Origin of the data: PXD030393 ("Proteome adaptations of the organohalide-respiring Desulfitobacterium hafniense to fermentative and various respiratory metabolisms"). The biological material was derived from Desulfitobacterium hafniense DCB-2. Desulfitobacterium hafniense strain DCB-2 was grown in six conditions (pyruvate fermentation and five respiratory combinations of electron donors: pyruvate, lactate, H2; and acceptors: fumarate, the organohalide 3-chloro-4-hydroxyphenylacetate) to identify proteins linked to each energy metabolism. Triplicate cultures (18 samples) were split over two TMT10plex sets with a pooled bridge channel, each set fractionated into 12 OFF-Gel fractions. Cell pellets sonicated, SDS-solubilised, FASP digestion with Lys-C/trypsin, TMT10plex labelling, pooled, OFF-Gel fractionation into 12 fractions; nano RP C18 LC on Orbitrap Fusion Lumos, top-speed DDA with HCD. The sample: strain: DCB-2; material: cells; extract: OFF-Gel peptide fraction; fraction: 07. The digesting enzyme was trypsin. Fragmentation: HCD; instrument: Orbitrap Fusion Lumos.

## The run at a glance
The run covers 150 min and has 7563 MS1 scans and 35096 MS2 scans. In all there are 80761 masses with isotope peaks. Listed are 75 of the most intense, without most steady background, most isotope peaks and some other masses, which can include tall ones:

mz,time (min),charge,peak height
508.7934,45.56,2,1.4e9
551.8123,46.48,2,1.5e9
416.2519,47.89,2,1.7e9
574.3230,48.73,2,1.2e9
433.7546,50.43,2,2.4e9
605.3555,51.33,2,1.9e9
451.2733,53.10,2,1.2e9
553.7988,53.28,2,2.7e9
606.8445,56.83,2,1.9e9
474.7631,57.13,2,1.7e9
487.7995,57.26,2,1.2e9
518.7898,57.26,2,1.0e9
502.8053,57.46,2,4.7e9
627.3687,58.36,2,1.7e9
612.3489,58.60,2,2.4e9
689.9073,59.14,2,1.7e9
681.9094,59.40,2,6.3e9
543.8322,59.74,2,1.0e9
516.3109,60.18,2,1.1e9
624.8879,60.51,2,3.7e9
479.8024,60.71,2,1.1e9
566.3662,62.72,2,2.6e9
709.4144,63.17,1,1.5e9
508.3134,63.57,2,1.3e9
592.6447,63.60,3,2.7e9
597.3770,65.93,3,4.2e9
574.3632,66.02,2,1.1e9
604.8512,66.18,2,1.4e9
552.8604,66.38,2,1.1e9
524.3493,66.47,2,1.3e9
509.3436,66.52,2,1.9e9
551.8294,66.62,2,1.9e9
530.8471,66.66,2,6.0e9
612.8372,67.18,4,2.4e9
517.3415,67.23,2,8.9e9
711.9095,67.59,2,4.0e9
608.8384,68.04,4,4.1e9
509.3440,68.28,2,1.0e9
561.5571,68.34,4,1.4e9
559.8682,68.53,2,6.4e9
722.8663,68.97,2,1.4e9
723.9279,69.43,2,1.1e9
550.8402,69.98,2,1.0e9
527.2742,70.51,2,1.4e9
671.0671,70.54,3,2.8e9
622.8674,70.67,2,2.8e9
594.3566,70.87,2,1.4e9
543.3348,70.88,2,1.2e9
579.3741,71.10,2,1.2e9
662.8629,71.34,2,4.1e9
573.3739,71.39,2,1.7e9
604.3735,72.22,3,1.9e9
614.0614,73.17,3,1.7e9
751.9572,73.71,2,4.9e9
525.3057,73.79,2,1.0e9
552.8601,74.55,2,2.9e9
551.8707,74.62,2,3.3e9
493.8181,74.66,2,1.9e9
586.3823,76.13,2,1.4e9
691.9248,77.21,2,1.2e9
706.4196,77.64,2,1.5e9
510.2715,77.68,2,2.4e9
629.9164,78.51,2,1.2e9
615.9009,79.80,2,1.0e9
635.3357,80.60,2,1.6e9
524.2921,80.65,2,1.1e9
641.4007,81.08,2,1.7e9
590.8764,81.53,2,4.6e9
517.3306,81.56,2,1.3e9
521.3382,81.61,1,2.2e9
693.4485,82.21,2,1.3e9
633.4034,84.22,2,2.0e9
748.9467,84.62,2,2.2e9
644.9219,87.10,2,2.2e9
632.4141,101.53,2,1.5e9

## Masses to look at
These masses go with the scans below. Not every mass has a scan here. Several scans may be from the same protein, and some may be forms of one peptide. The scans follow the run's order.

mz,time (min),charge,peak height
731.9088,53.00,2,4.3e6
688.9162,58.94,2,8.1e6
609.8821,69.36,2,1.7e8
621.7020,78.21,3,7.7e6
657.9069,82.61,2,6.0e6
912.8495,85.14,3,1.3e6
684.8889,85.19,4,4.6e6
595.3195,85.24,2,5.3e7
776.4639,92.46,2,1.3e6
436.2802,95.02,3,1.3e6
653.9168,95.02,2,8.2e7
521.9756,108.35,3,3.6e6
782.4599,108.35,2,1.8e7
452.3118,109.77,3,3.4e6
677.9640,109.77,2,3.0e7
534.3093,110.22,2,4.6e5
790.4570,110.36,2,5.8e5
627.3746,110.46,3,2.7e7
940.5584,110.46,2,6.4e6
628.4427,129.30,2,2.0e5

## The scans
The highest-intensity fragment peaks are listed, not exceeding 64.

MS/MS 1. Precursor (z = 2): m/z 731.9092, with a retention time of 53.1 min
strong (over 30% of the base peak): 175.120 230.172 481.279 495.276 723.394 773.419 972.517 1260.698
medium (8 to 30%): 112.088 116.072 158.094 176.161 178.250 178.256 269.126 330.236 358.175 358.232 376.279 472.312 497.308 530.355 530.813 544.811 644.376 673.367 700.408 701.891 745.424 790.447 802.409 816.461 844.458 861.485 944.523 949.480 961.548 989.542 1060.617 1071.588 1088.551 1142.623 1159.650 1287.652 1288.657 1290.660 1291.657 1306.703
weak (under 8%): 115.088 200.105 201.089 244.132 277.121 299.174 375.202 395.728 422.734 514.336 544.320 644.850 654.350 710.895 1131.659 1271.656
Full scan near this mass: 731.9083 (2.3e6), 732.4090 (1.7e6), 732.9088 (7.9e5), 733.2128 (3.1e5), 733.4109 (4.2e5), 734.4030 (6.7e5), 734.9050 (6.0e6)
ID: [+229.1629]-QRFEAQVAER (confident, 99%)
Ion assignments:
112.088	immonium R-17
158.094	y1-17
175.120	y1
200.105	int. AQ
201.089	int. EA
230.172	whole tag
277.121	int. FE
299.174	int. AQV
330.236	a1
358.175	y3-17
358.232	b1
375.202	y3
422.734	b5-17^2+
495.276	b6^2+
497.308	b2-17
514.336	b2
544.811	b7^2+
644.376	b3-17
644.850	b9^2+
673.367	y6
723.394	parent-17^2+
773.419	b4-17
790.447	b4
802.409	y7
844.458	b5-17
861.485	b5
949.480	y8
961.548	a6
972.517	b6-17
989.542	b6
1071.588	b7-17
1088.551	y9-17
1131.659	a8
1142.623	b8-17
1159.650	b8
1271.656	b9-17

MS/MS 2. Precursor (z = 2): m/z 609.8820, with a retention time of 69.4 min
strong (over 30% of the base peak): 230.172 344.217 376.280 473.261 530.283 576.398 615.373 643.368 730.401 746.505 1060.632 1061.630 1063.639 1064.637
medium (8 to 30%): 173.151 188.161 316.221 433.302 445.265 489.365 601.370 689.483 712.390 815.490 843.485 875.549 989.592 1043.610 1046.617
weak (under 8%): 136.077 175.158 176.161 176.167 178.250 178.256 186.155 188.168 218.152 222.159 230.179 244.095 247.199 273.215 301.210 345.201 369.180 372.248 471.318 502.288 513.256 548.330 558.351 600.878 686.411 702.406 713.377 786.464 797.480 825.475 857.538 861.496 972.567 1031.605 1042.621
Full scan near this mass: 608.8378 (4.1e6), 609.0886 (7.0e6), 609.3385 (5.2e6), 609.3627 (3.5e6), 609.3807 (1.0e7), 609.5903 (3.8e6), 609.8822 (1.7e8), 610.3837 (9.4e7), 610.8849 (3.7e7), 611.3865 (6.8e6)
ID: [+229.1629]-NEGISIK[+229.1629] (confident, 99%)
Ion assignments:
230.172	whole tag
316.221	a1
344.217	b1
376.280	y1
445.265	a2
473.261	b2
489.365	y2
502.288	a3
513.256	b3-17
530.283	b3
576.398	y3
600.878	parent-18^2+
601.370	parent-17^2+
615.373	a4
643.368	b4
689.483	y4
702.406	a5
712.390	b5-18
713.377	b5-17
730.401	b5
746.505	y5
815.490	a6
825.475	b6-18
843.485	b6
857.538	y6-18
875.549	y6

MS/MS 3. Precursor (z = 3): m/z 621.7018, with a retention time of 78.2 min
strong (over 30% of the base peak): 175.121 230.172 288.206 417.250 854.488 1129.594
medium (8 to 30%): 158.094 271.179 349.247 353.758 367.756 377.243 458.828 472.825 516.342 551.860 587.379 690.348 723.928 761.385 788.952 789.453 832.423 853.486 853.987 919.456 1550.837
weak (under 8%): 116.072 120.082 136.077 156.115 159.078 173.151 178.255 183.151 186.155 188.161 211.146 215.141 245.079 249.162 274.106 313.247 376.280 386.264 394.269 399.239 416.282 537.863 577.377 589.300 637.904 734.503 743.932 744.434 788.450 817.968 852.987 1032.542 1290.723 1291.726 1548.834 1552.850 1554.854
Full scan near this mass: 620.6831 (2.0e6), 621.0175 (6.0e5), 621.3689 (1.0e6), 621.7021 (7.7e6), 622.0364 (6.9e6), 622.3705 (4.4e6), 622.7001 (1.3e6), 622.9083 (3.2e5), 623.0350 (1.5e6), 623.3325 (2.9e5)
ID: [+229.1629]-FK[+229.1629]PISAATGDEIR (confident, 99%)
Ion assignments:
120.082	immonium F
158.094	y1-17
159.078	int. SA
175.121	y1
183.151	int. PI-28
211.146	int. PI
230.172	whole tag
245.079	int. DE
271.179	y2-17
274.106	int. TGD
288.206	y2
349.247	a1
367.756	b2^2+
377.243	b1
399.239	y3-18
416.282	b3^2+
417.250	y3
472.825	b4^2+
516.342	b5^2+
551.860	b6^2+
587.379	b7^2+
589.300	y5
637.904	b8^2+
690.348	y6
723.928	b10^2+
734.503	b2
743.932	y12^2+
744.434	y12^2+ iso1
761.385	y7
788.450	b11^2+
788.952	b11^2+ iso1
789.453	b11^2+ iso2
832.423	y8
919.456	y9
1032.542	y10
1129.594	y11

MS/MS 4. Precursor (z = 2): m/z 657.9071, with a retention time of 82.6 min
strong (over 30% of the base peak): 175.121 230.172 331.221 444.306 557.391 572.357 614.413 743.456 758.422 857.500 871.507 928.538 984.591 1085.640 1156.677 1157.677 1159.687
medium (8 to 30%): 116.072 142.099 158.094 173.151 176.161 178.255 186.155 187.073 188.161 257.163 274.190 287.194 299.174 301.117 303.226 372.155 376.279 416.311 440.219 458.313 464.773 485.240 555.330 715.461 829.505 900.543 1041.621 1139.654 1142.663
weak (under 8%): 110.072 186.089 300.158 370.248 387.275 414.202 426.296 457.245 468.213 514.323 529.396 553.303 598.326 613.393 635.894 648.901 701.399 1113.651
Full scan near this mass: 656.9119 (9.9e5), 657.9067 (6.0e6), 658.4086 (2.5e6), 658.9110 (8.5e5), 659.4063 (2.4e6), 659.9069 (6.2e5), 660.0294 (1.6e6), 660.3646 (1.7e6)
ID: [+229.1629]-TILGENAIVR (confident, 99%)
Ion assignments:
158.094	y1-17
175.121	y1
186.089	int. NA
187.073	int. GE
230.172	whole tag
257.163	y2-17
274.190	y2
299.174	int. NAI
300.158	int. LGE
301.117	int. GEN
303.226	a1
331.221	b1
370.248	y3-17
372.155	int. GENA
387.275	y3
414.202	int. LGEN
416.311	a2
426.296	b2-18
444.306	b2
458.313	y4
529.396	a3
555.330	y5-17
557.391	b3
572.357	y5
614.413	b4
648.901	parent-18^2+
701.399	y6
715.461	a5
743.456	b5
758.422	y7
829.505	a6
857.500	b6
871.507	y8
900.543	a7
928.538	b7
984.591	y9
1041.621	b8

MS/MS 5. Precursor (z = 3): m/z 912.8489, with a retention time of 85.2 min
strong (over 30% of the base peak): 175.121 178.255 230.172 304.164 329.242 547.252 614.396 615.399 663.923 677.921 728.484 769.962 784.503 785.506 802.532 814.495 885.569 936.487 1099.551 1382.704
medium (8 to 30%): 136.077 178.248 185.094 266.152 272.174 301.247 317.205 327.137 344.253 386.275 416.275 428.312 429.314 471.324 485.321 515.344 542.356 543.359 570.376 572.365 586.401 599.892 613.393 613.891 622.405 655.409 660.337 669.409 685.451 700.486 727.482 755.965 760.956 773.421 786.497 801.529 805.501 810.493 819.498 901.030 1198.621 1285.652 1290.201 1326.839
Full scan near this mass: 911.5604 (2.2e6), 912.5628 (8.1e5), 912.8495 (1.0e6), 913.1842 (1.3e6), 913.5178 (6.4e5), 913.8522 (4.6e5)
ID: [+229.1629]-RK[+229.1629]PELGSQPSVYYLIGGEER (confident, 99%)
Ion assignments:
136.077	immonium Y
175.121	y1
230.172	whole tag
304.164	y2
386.275	b1
485.321	b4^2+
547.252	y5
570.376	b6^2+
613.891	b7^2+
660.337	y6
669.409	b8-17^2+
677.921	b8^2+
760.956	b10-18^2+
769.962	b10^2+
773.421	y7
810.493	b11-18^2+
819.498	b11^2+
901.030	b12^2+
936.487	y8
1099.551	y9
1198.621	y10
1285.652	y11
1382.704	y12

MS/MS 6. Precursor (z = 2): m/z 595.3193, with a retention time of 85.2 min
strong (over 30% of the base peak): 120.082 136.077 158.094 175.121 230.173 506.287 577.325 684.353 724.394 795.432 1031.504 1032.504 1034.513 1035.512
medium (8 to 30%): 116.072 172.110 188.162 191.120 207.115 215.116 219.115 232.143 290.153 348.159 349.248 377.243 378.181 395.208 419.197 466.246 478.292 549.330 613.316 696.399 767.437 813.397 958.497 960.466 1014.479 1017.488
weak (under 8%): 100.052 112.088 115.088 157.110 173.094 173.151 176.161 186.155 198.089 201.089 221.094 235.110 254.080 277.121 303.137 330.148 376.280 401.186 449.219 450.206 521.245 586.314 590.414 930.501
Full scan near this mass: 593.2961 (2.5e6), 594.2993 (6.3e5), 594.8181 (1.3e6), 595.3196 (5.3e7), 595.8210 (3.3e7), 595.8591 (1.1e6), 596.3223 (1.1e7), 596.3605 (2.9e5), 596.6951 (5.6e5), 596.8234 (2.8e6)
ID: [+229.1629]-FEAFAYGR (confident, 99%)
Ion assignments:
112.088	immonium R-17
120.082	immonium F
136.077	immonium Y
157.110	y1-18
158.094	y1-17
173.094	int. EA-28
175.121	y1
191.120	int. AF-28
201.089	int. EA
207.115	int. AY-28
215.116	y2-17
219.115	int. AF
221.094	int. YG
230.173	whole tag
232.143	y2
235.110	int. AY
290.153	int. AFA
330.148	int. EAF-18
348.159	int. EAF
349.248	a1
377.243	b1
378.181	y3-17
395.208	y3
419.197	int. EAFA
449.219	y4-17
466.246	y4
478.292	a2
506.287	b2
549.330	a3
577.325	b3
586.314	parent-18^2+
613.316	y5
684.353	y6
696.399	a4
724.394	b4
767.437	a5
795.432	b5
813.397	y7
930.501	a6
958.497	b6

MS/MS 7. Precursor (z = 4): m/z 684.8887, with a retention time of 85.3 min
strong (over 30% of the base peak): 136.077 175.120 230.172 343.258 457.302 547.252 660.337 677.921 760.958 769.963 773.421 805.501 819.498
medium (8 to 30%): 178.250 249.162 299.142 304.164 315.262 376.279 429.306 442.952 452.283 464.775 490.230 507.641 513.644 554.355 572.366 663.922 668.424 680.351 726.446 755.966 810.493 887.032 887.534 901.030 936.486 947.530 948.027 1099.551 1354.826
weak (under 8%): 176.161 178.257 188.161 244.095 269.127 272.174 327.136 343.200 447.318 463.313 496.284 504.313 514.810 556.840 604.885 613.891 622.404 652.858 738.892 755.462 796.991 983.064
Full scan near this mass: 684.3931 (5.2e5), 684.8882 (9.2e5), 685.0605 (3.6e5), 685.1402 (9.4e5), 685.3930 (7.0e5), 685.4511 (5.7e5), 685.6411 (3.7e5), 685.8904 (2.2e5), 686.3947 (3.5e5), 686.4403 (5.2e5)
Same neutral mass as scan 5, at another charge and at about the same time. Recurring here: scan 5's b12^2+, y1, y2, y5, y6, y7, y8 and y9.
ID: [+229.1629]-RK[+229.1629]PELGSQPSVYYLIGGEER (confident, 99%)
Ion assignments:
136.077	immonium Y
175.120	y1
230.172	whole tag
244.095	int. GGE
299.142	int. YY-28
304.164	y2
327.136	int. YY
452.283	b8^3+
490.230	y4
513.644	b10^3+
547.252	y5
604.885	b7-18^2+
613.891	b7^2+
660.337	y6
677.921	b8^2+
726.446	b9^2+
760.958	b10-18^2+
769.963	b10^2+
773.421	y7
810.493	b11-18^2+
819.498	b11^2+
901.030	b12^2+
936.486	y8
1099.551	y9
1354.826	b8

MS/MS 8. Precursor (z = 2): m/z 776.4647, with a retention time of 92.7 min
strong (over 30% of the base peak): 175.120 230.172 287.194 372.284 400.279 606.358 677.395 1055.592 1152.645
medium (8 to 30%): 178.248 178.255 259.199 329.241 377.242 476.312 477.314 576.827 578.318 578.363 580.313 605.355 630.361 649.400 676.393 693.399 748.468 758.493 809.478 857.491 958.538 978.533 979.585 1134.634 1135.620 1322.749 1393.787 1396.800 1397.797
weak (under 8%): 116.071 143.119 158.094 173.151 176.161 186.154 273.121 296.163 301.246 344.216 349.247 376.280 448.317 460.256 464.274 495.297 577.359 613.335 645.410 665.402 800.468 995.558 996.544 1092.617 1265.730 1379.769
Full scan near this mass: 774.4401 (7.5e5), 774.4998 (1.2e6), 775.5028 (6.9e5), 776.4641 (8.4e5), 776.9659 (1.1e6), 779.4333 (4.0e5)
ID: [+229.1629]-GLPPTGGLGIGIDR (confident, 99%)
Ion assignments:
158.094	y1-17
175.120	y1
230.172	whole tag
259.199	a1
273.121	y2-17
287.194	b1
296.163	int. PPT
372.284	a2
400.279	b2
460.256	y4
576.827	y12^2+
613.335	y6-17
630.361	y6
800.468	y8
809.478	b7
857.491	y9
958.538	y10
979.585	b9
1055.592	y11
1134.634	y12-18
1135.620	y12-17
1152.645	y12
1265.730	y13

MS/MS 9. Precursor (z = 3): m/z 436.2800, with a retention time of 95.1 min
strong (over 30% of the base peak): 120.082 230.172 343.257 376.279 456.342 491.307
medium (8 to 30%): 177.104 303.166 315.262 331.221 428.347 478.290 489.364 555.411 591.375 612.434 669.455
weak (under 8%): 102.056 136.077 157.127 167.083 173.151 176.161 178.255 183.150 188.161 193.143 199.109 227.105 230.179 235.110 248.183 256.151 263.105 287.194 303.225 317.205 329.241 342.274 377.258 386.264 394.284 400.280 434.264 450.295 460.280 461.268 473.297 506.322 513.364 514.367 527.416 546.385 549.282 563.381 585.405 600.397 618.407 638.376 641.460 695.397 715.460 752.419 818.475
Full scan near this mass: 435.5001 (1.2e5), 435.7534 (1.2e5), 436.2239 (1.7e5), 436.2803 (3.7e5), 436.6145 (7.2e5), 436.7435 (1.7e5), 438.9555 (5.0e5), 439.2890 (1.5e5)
ID: [+229.1629]-LIVGGFDK[+229.1629] (confident, 99%)
Ion assignments:
120.082	immonium F
230.172	whole tag
235.110	int. FD-28
263.105	int. FD
315.262	a1
343.257	b1
376.279	y1
428.347	a2
456.342	b2
473.297	y2-18
491.307	y2
527.416	a3
555.411	b3
612.434	b4
638.376	y3
641.460	a5
669.455	b5
695.397	y4
752.419	y5

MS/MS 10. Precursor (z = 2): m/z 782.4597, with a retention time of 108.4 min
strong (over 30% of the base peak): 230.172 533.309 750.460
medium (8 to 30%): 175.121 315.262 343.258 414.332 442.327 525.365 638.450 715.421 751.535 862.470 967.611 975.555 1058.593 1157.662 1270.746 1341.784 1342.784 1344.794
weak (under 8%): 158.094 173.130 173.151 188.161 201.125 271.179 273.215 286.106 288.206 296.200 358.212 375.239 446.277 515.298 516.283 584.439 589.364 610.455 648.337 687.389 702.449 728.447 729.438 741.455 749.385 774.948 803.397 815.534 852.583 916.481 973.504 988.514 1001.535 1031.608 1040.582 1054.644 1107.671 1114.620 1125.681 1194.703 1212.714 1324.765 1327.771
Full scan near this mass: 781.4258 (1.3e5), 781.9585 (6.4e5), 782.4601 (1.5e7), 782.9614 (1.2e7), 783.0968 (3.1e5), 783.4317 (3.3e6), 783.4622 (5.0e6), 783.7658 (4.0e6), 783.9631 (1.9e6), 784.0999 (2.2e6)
ID: [+229.1629]-LVM[+15.9949]LLTDSASIR (confident, 99%)
Ion assignments:
158.094	y1-17
175.121	y1
230.172	whole tag
271.179	y2-17
288.206	y2
315.262	a1
343.258	b1
358.212	y3-17
375.239	y3
414.332	a2
442.327	b2
446.277	y4
515.298	y5-18
516.283	y5-17
525.365	b3-64
533.309	y5
589.364	b3
638.450	b4-64
648.337	y6
702.449	b4
749.385	y7
750.460	parent-64^2+
751.535	b5-64
815.534	b5
852.583	b6-64
862.470	y8
967.611	b7-64
975.555	y9
1031.608	b7
1054.644	b8-64
1058.593	y10-64
1125.681	b9-64
1157.662	y11-64
1212.714	b10-64

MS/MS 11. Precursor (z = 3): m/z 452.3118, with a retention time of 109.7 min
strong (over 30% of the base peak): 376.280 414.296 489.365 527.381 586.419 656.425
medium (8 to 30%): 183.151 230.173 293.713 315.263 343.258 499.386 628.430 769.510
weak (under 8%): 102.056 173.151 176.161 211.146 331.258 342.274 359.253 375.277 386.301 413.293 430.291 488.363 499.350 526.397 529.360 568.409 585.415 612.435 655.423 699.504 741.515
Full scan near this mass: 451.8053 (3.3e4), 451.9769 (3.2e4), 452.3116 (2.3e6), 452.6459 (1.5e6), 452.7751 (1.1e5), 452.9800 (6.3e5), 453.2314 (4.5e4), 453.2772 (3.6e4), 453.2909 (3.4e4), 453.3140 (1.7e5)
ID: [+229.1629]-IALELPLK[+229.1629] (confident, 99%)
Ion assignments:
102.056	immonium E
183.151	int. LP-28
211.146	int. LP
230.173	whole tag
293.713	y3^2+
315.263	a1
343.258	b1
359.253	y1-17
376.280	y1
386.301	a2
414.296	b2
489.365	y2
499.386	a3
527.381	b3
568.409	y3-18
586.419	y3
628.430	a4
656.425	b4
699.504	y4
741.515	a5
769.510	b5

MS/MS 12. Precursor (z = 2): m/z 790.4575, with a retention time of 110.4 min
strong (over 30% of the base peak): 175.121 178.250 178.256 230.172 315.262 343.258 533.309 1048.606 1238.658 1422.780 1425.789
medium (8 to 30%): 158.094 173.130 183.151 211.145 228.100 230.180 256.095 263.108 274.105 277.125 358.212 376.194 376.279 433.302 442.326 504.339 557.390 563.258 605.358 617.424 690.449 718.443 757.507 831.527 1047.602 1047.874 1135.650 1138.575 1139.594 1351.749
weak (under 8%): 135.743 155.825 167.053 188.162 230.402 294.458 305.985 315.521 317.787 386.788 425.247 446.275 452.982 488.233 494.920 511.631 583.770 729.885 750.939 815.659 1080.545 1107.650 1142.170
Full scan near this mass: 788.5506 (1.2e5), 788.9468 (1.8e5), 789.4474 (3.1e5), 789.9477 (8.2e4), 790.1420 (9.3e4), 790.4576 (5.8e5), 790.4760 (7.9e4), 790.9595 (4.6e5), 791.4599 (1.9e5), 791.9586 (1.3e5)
Compared with scan 10, the neutral mass is about 16.00 Da heavier. Recurring here: scan 10's b1, b2, y1, y4 and y5. Shifted by that mass: that scan's b3 to 605.358, b4 to 718.443, b5 to 831.527, b7 to 1047.602.
ID: [+229.1629]-LVM[+31.9898]LLTDSASIR (fairly confident, 90%)
Ion assignments:
158.094	y1-17
175.121	y1
230.172	whole tag
256.095	int. DSA-18
274.105	int. DSA
315.262	a1
343.258	b1
358.212	y3-17
376.194	int. VM[+31.9898]L
442.326	b2
446.275	y4
533.309	y5
605.358	b3
690.449	a4
718.443	b4
831.527	b5
1047.602	b7

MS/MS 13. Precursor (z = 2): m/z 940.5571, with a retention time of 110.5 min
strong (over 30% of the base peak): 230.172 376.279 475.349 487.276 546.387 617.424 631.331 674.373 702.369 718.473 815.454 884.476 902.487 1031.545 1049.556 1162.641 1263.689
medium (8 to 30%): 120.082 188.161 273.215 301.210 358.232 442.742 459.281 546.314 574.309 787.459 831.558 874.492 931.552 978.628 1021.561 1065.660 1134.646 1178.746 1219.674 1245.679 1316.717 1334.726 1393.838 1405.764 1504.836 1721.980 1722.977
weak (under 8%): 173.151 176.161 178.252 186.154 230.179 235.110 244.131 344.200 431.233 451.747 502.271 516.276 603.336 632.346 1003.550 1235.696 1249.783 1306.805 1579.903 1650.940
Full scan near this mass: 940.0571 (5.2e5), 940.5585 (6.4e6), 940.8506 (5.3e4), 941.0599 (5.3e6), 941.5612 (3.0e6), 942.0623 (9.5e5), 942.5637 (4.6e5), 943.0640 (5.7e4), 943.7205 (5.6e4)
ID: [+229.1629]-AGESGALSFITAAVK[+229.1629] (confident, 99%)
Ion assignments:
120.082	immonium F
230.172	whole tag
235.110	int. SF
244.131	int. TAA
273.215	a1
301.210	b1
358.232	b2
376.279	y1
459.281	a3
475.349	y2
487.276	b3
546.314	a4
546.387	y3
574.309	b4
603.336	a5
617.424	y4
631.331	b5
674.373	a6
702.369	b6
718.473	y5
787.459	a7
815.454	b7
831.558	y6
874.492	a8
884.476	b8-18
902.487	b8
931.552	parent-18^2+
978.628	y7
1021.561	a9
1031.545	b9-18
1049.556	b9
1065.660	y8
1134.646	a10
1162.641	b10
1178.746	y9
1235.696	a11
1245.679	b11-18
1249.783	y10
1263.689	b11
1306.805	y11
1316.717	b12-18
1334.726	b12
1393.838	y12
1405.764	b13
1504.836	b14
1579.903	y14

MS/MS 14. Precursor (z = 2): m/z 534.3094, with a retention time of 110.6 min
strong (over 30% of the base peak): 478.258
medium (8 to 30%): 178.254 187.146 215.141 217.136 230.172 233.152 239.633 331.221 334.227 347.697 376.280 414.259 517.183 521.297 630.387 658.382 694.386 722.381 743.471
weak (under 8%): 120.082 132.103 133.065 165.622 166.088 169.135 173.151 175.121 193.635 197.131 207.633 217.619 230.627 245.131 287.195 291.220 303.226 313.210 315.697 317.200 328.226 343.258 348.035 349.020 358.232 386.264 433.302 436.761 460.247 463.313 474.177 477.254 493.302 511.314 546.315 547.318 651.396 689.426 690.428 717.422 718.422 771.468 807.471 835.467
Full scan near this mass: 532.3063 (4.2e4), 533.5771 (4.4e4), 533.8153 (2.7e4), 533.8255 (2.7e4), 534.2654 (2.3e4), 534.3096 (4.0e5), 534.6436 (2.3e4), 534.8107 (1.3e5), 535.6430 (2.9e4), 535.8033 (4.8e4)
ID: [+229.1629]-TM[+15.9949]PFLTL (confident, 99%)
Ion assignments:
120.082	immonium F
132.103	y1
215.141	y2-18
230.172	whole tag
233.152	y2
303.226	a1
328.226	y3-18
331.221	b1
414.259	b2-64
460.247	b2-18
478.258	b2
493.302	y4
511.314	b3-64
547.318	a3
658.382	b4-64
694.386	a4
722.381	b4
771.468	b5-64
807.471	a5
835.467	b5

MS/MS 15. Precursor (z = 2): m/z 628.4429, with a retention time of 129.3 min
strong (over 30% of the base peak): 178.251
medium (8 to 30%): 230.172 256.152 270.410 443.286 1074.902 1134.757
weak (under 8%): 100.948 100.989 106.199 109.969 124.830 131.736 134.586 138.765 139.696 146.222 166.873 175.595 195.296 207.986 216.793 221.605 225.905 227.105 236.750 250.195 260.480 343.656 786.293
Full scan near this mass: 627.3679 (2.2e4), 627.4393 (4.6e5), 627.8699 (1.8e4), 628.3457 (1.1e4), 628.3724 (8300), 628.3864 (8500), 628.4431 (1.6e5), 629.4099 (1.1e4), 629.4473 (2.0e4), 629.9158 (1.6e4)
ID: no confident match

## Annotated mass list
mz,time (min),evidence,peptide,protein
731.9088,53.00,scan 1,[+229.1629]-QRFEAQVAER,lysS
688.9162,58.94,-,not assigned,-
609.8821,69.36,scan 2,[+229.1629]-NEGISIK[+229.1629],lysS
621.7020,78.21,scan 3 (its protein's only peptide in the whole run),[+229.1629]-FK[+229.1629]PISAATGDEIR,XkdN-like protein (B8FNU6) (rests on one peptide)
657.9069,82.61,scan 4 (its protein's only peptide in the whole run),[+229.1629]-TILGENAIVR,glgC (rests on one peptide)
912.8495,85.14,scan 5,[+229.1629]-RK[+229.1629]PELGSQPSVYYLIGGEER,4Fe-4S ferredoxin iron-sulfur binding domain protein (B8G0Q8)
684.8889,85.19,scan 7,[+229.1629]-RK[+229.1629]PELGSQPSVYYLIGGEER,4Fe-4S ferredoxin iron-sulfur binding domain protein (B8G0Q8)
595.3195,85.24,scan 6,[+229.1629]-FEAFAYGR,lysS
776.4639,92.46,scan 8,[+229.1629]-GLPPTGGLGIGIDR,lysS
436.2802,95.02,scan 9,[+229.1629]-LIVGGFDK[+229.1629],lysS
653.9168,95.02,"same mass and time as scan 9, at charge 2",[+229.1629]-LIVGGFDK[+229.1629],lysS
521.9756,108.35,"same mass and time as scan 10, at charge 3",[+229.1629]-LVM[+15.9949]LLTDSASIR,lysS
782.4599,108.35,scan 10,[+229.1629]-LVM[+15.9949]LLTDSASIR,lysS
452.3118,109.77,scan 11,[+229.1629]-IALELPLK[+229.1629],lysS
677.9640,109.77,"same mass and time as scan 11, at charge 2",[+229.1629]-IALELPLK[+229.1629],lysS
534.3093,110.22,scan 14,[+229.1629]-TM[+15.9949]PFLTL,4Fe-4S ferredoxin iron-sulfur binding domain protein (B8G0Q8)
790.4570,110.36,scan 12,[+229.1629]-LVM[+31.9898]LLTDSASIR,lysS
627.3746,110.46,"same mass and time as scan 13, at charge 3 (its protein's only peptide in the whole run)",[+229.1629]-AGESGALSFITAAVK[+229.1629],Citrate transporter (B8G252) (rests on one peptide)
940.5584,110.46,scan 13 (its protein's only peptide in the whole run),[+229.1629]-AGESGALSFITAAVK[+229.1629],Citrate transporter (B8G252) (rests on one peptide)
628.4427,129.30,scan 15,not assigned,-

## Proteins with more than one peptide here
- Scans 1, 2, 6, 8, 9, 10, 11 and 12: 7 peptides of Lysine--tRNA ligase (lysS, B8FZE8). These scans cover residues 220-227, 229-236, 246-252, 395-402, 419-428 and 449-474 of its 488 residues.
- Scans 5, 7 and 14: 2 peptides of 4Fe-4S ferredoxin iron-sulfur binding domain protein (Dhaf_0259, B8G0Q8). These scans cover residues 114-120 and 244-263 of its 264 residues.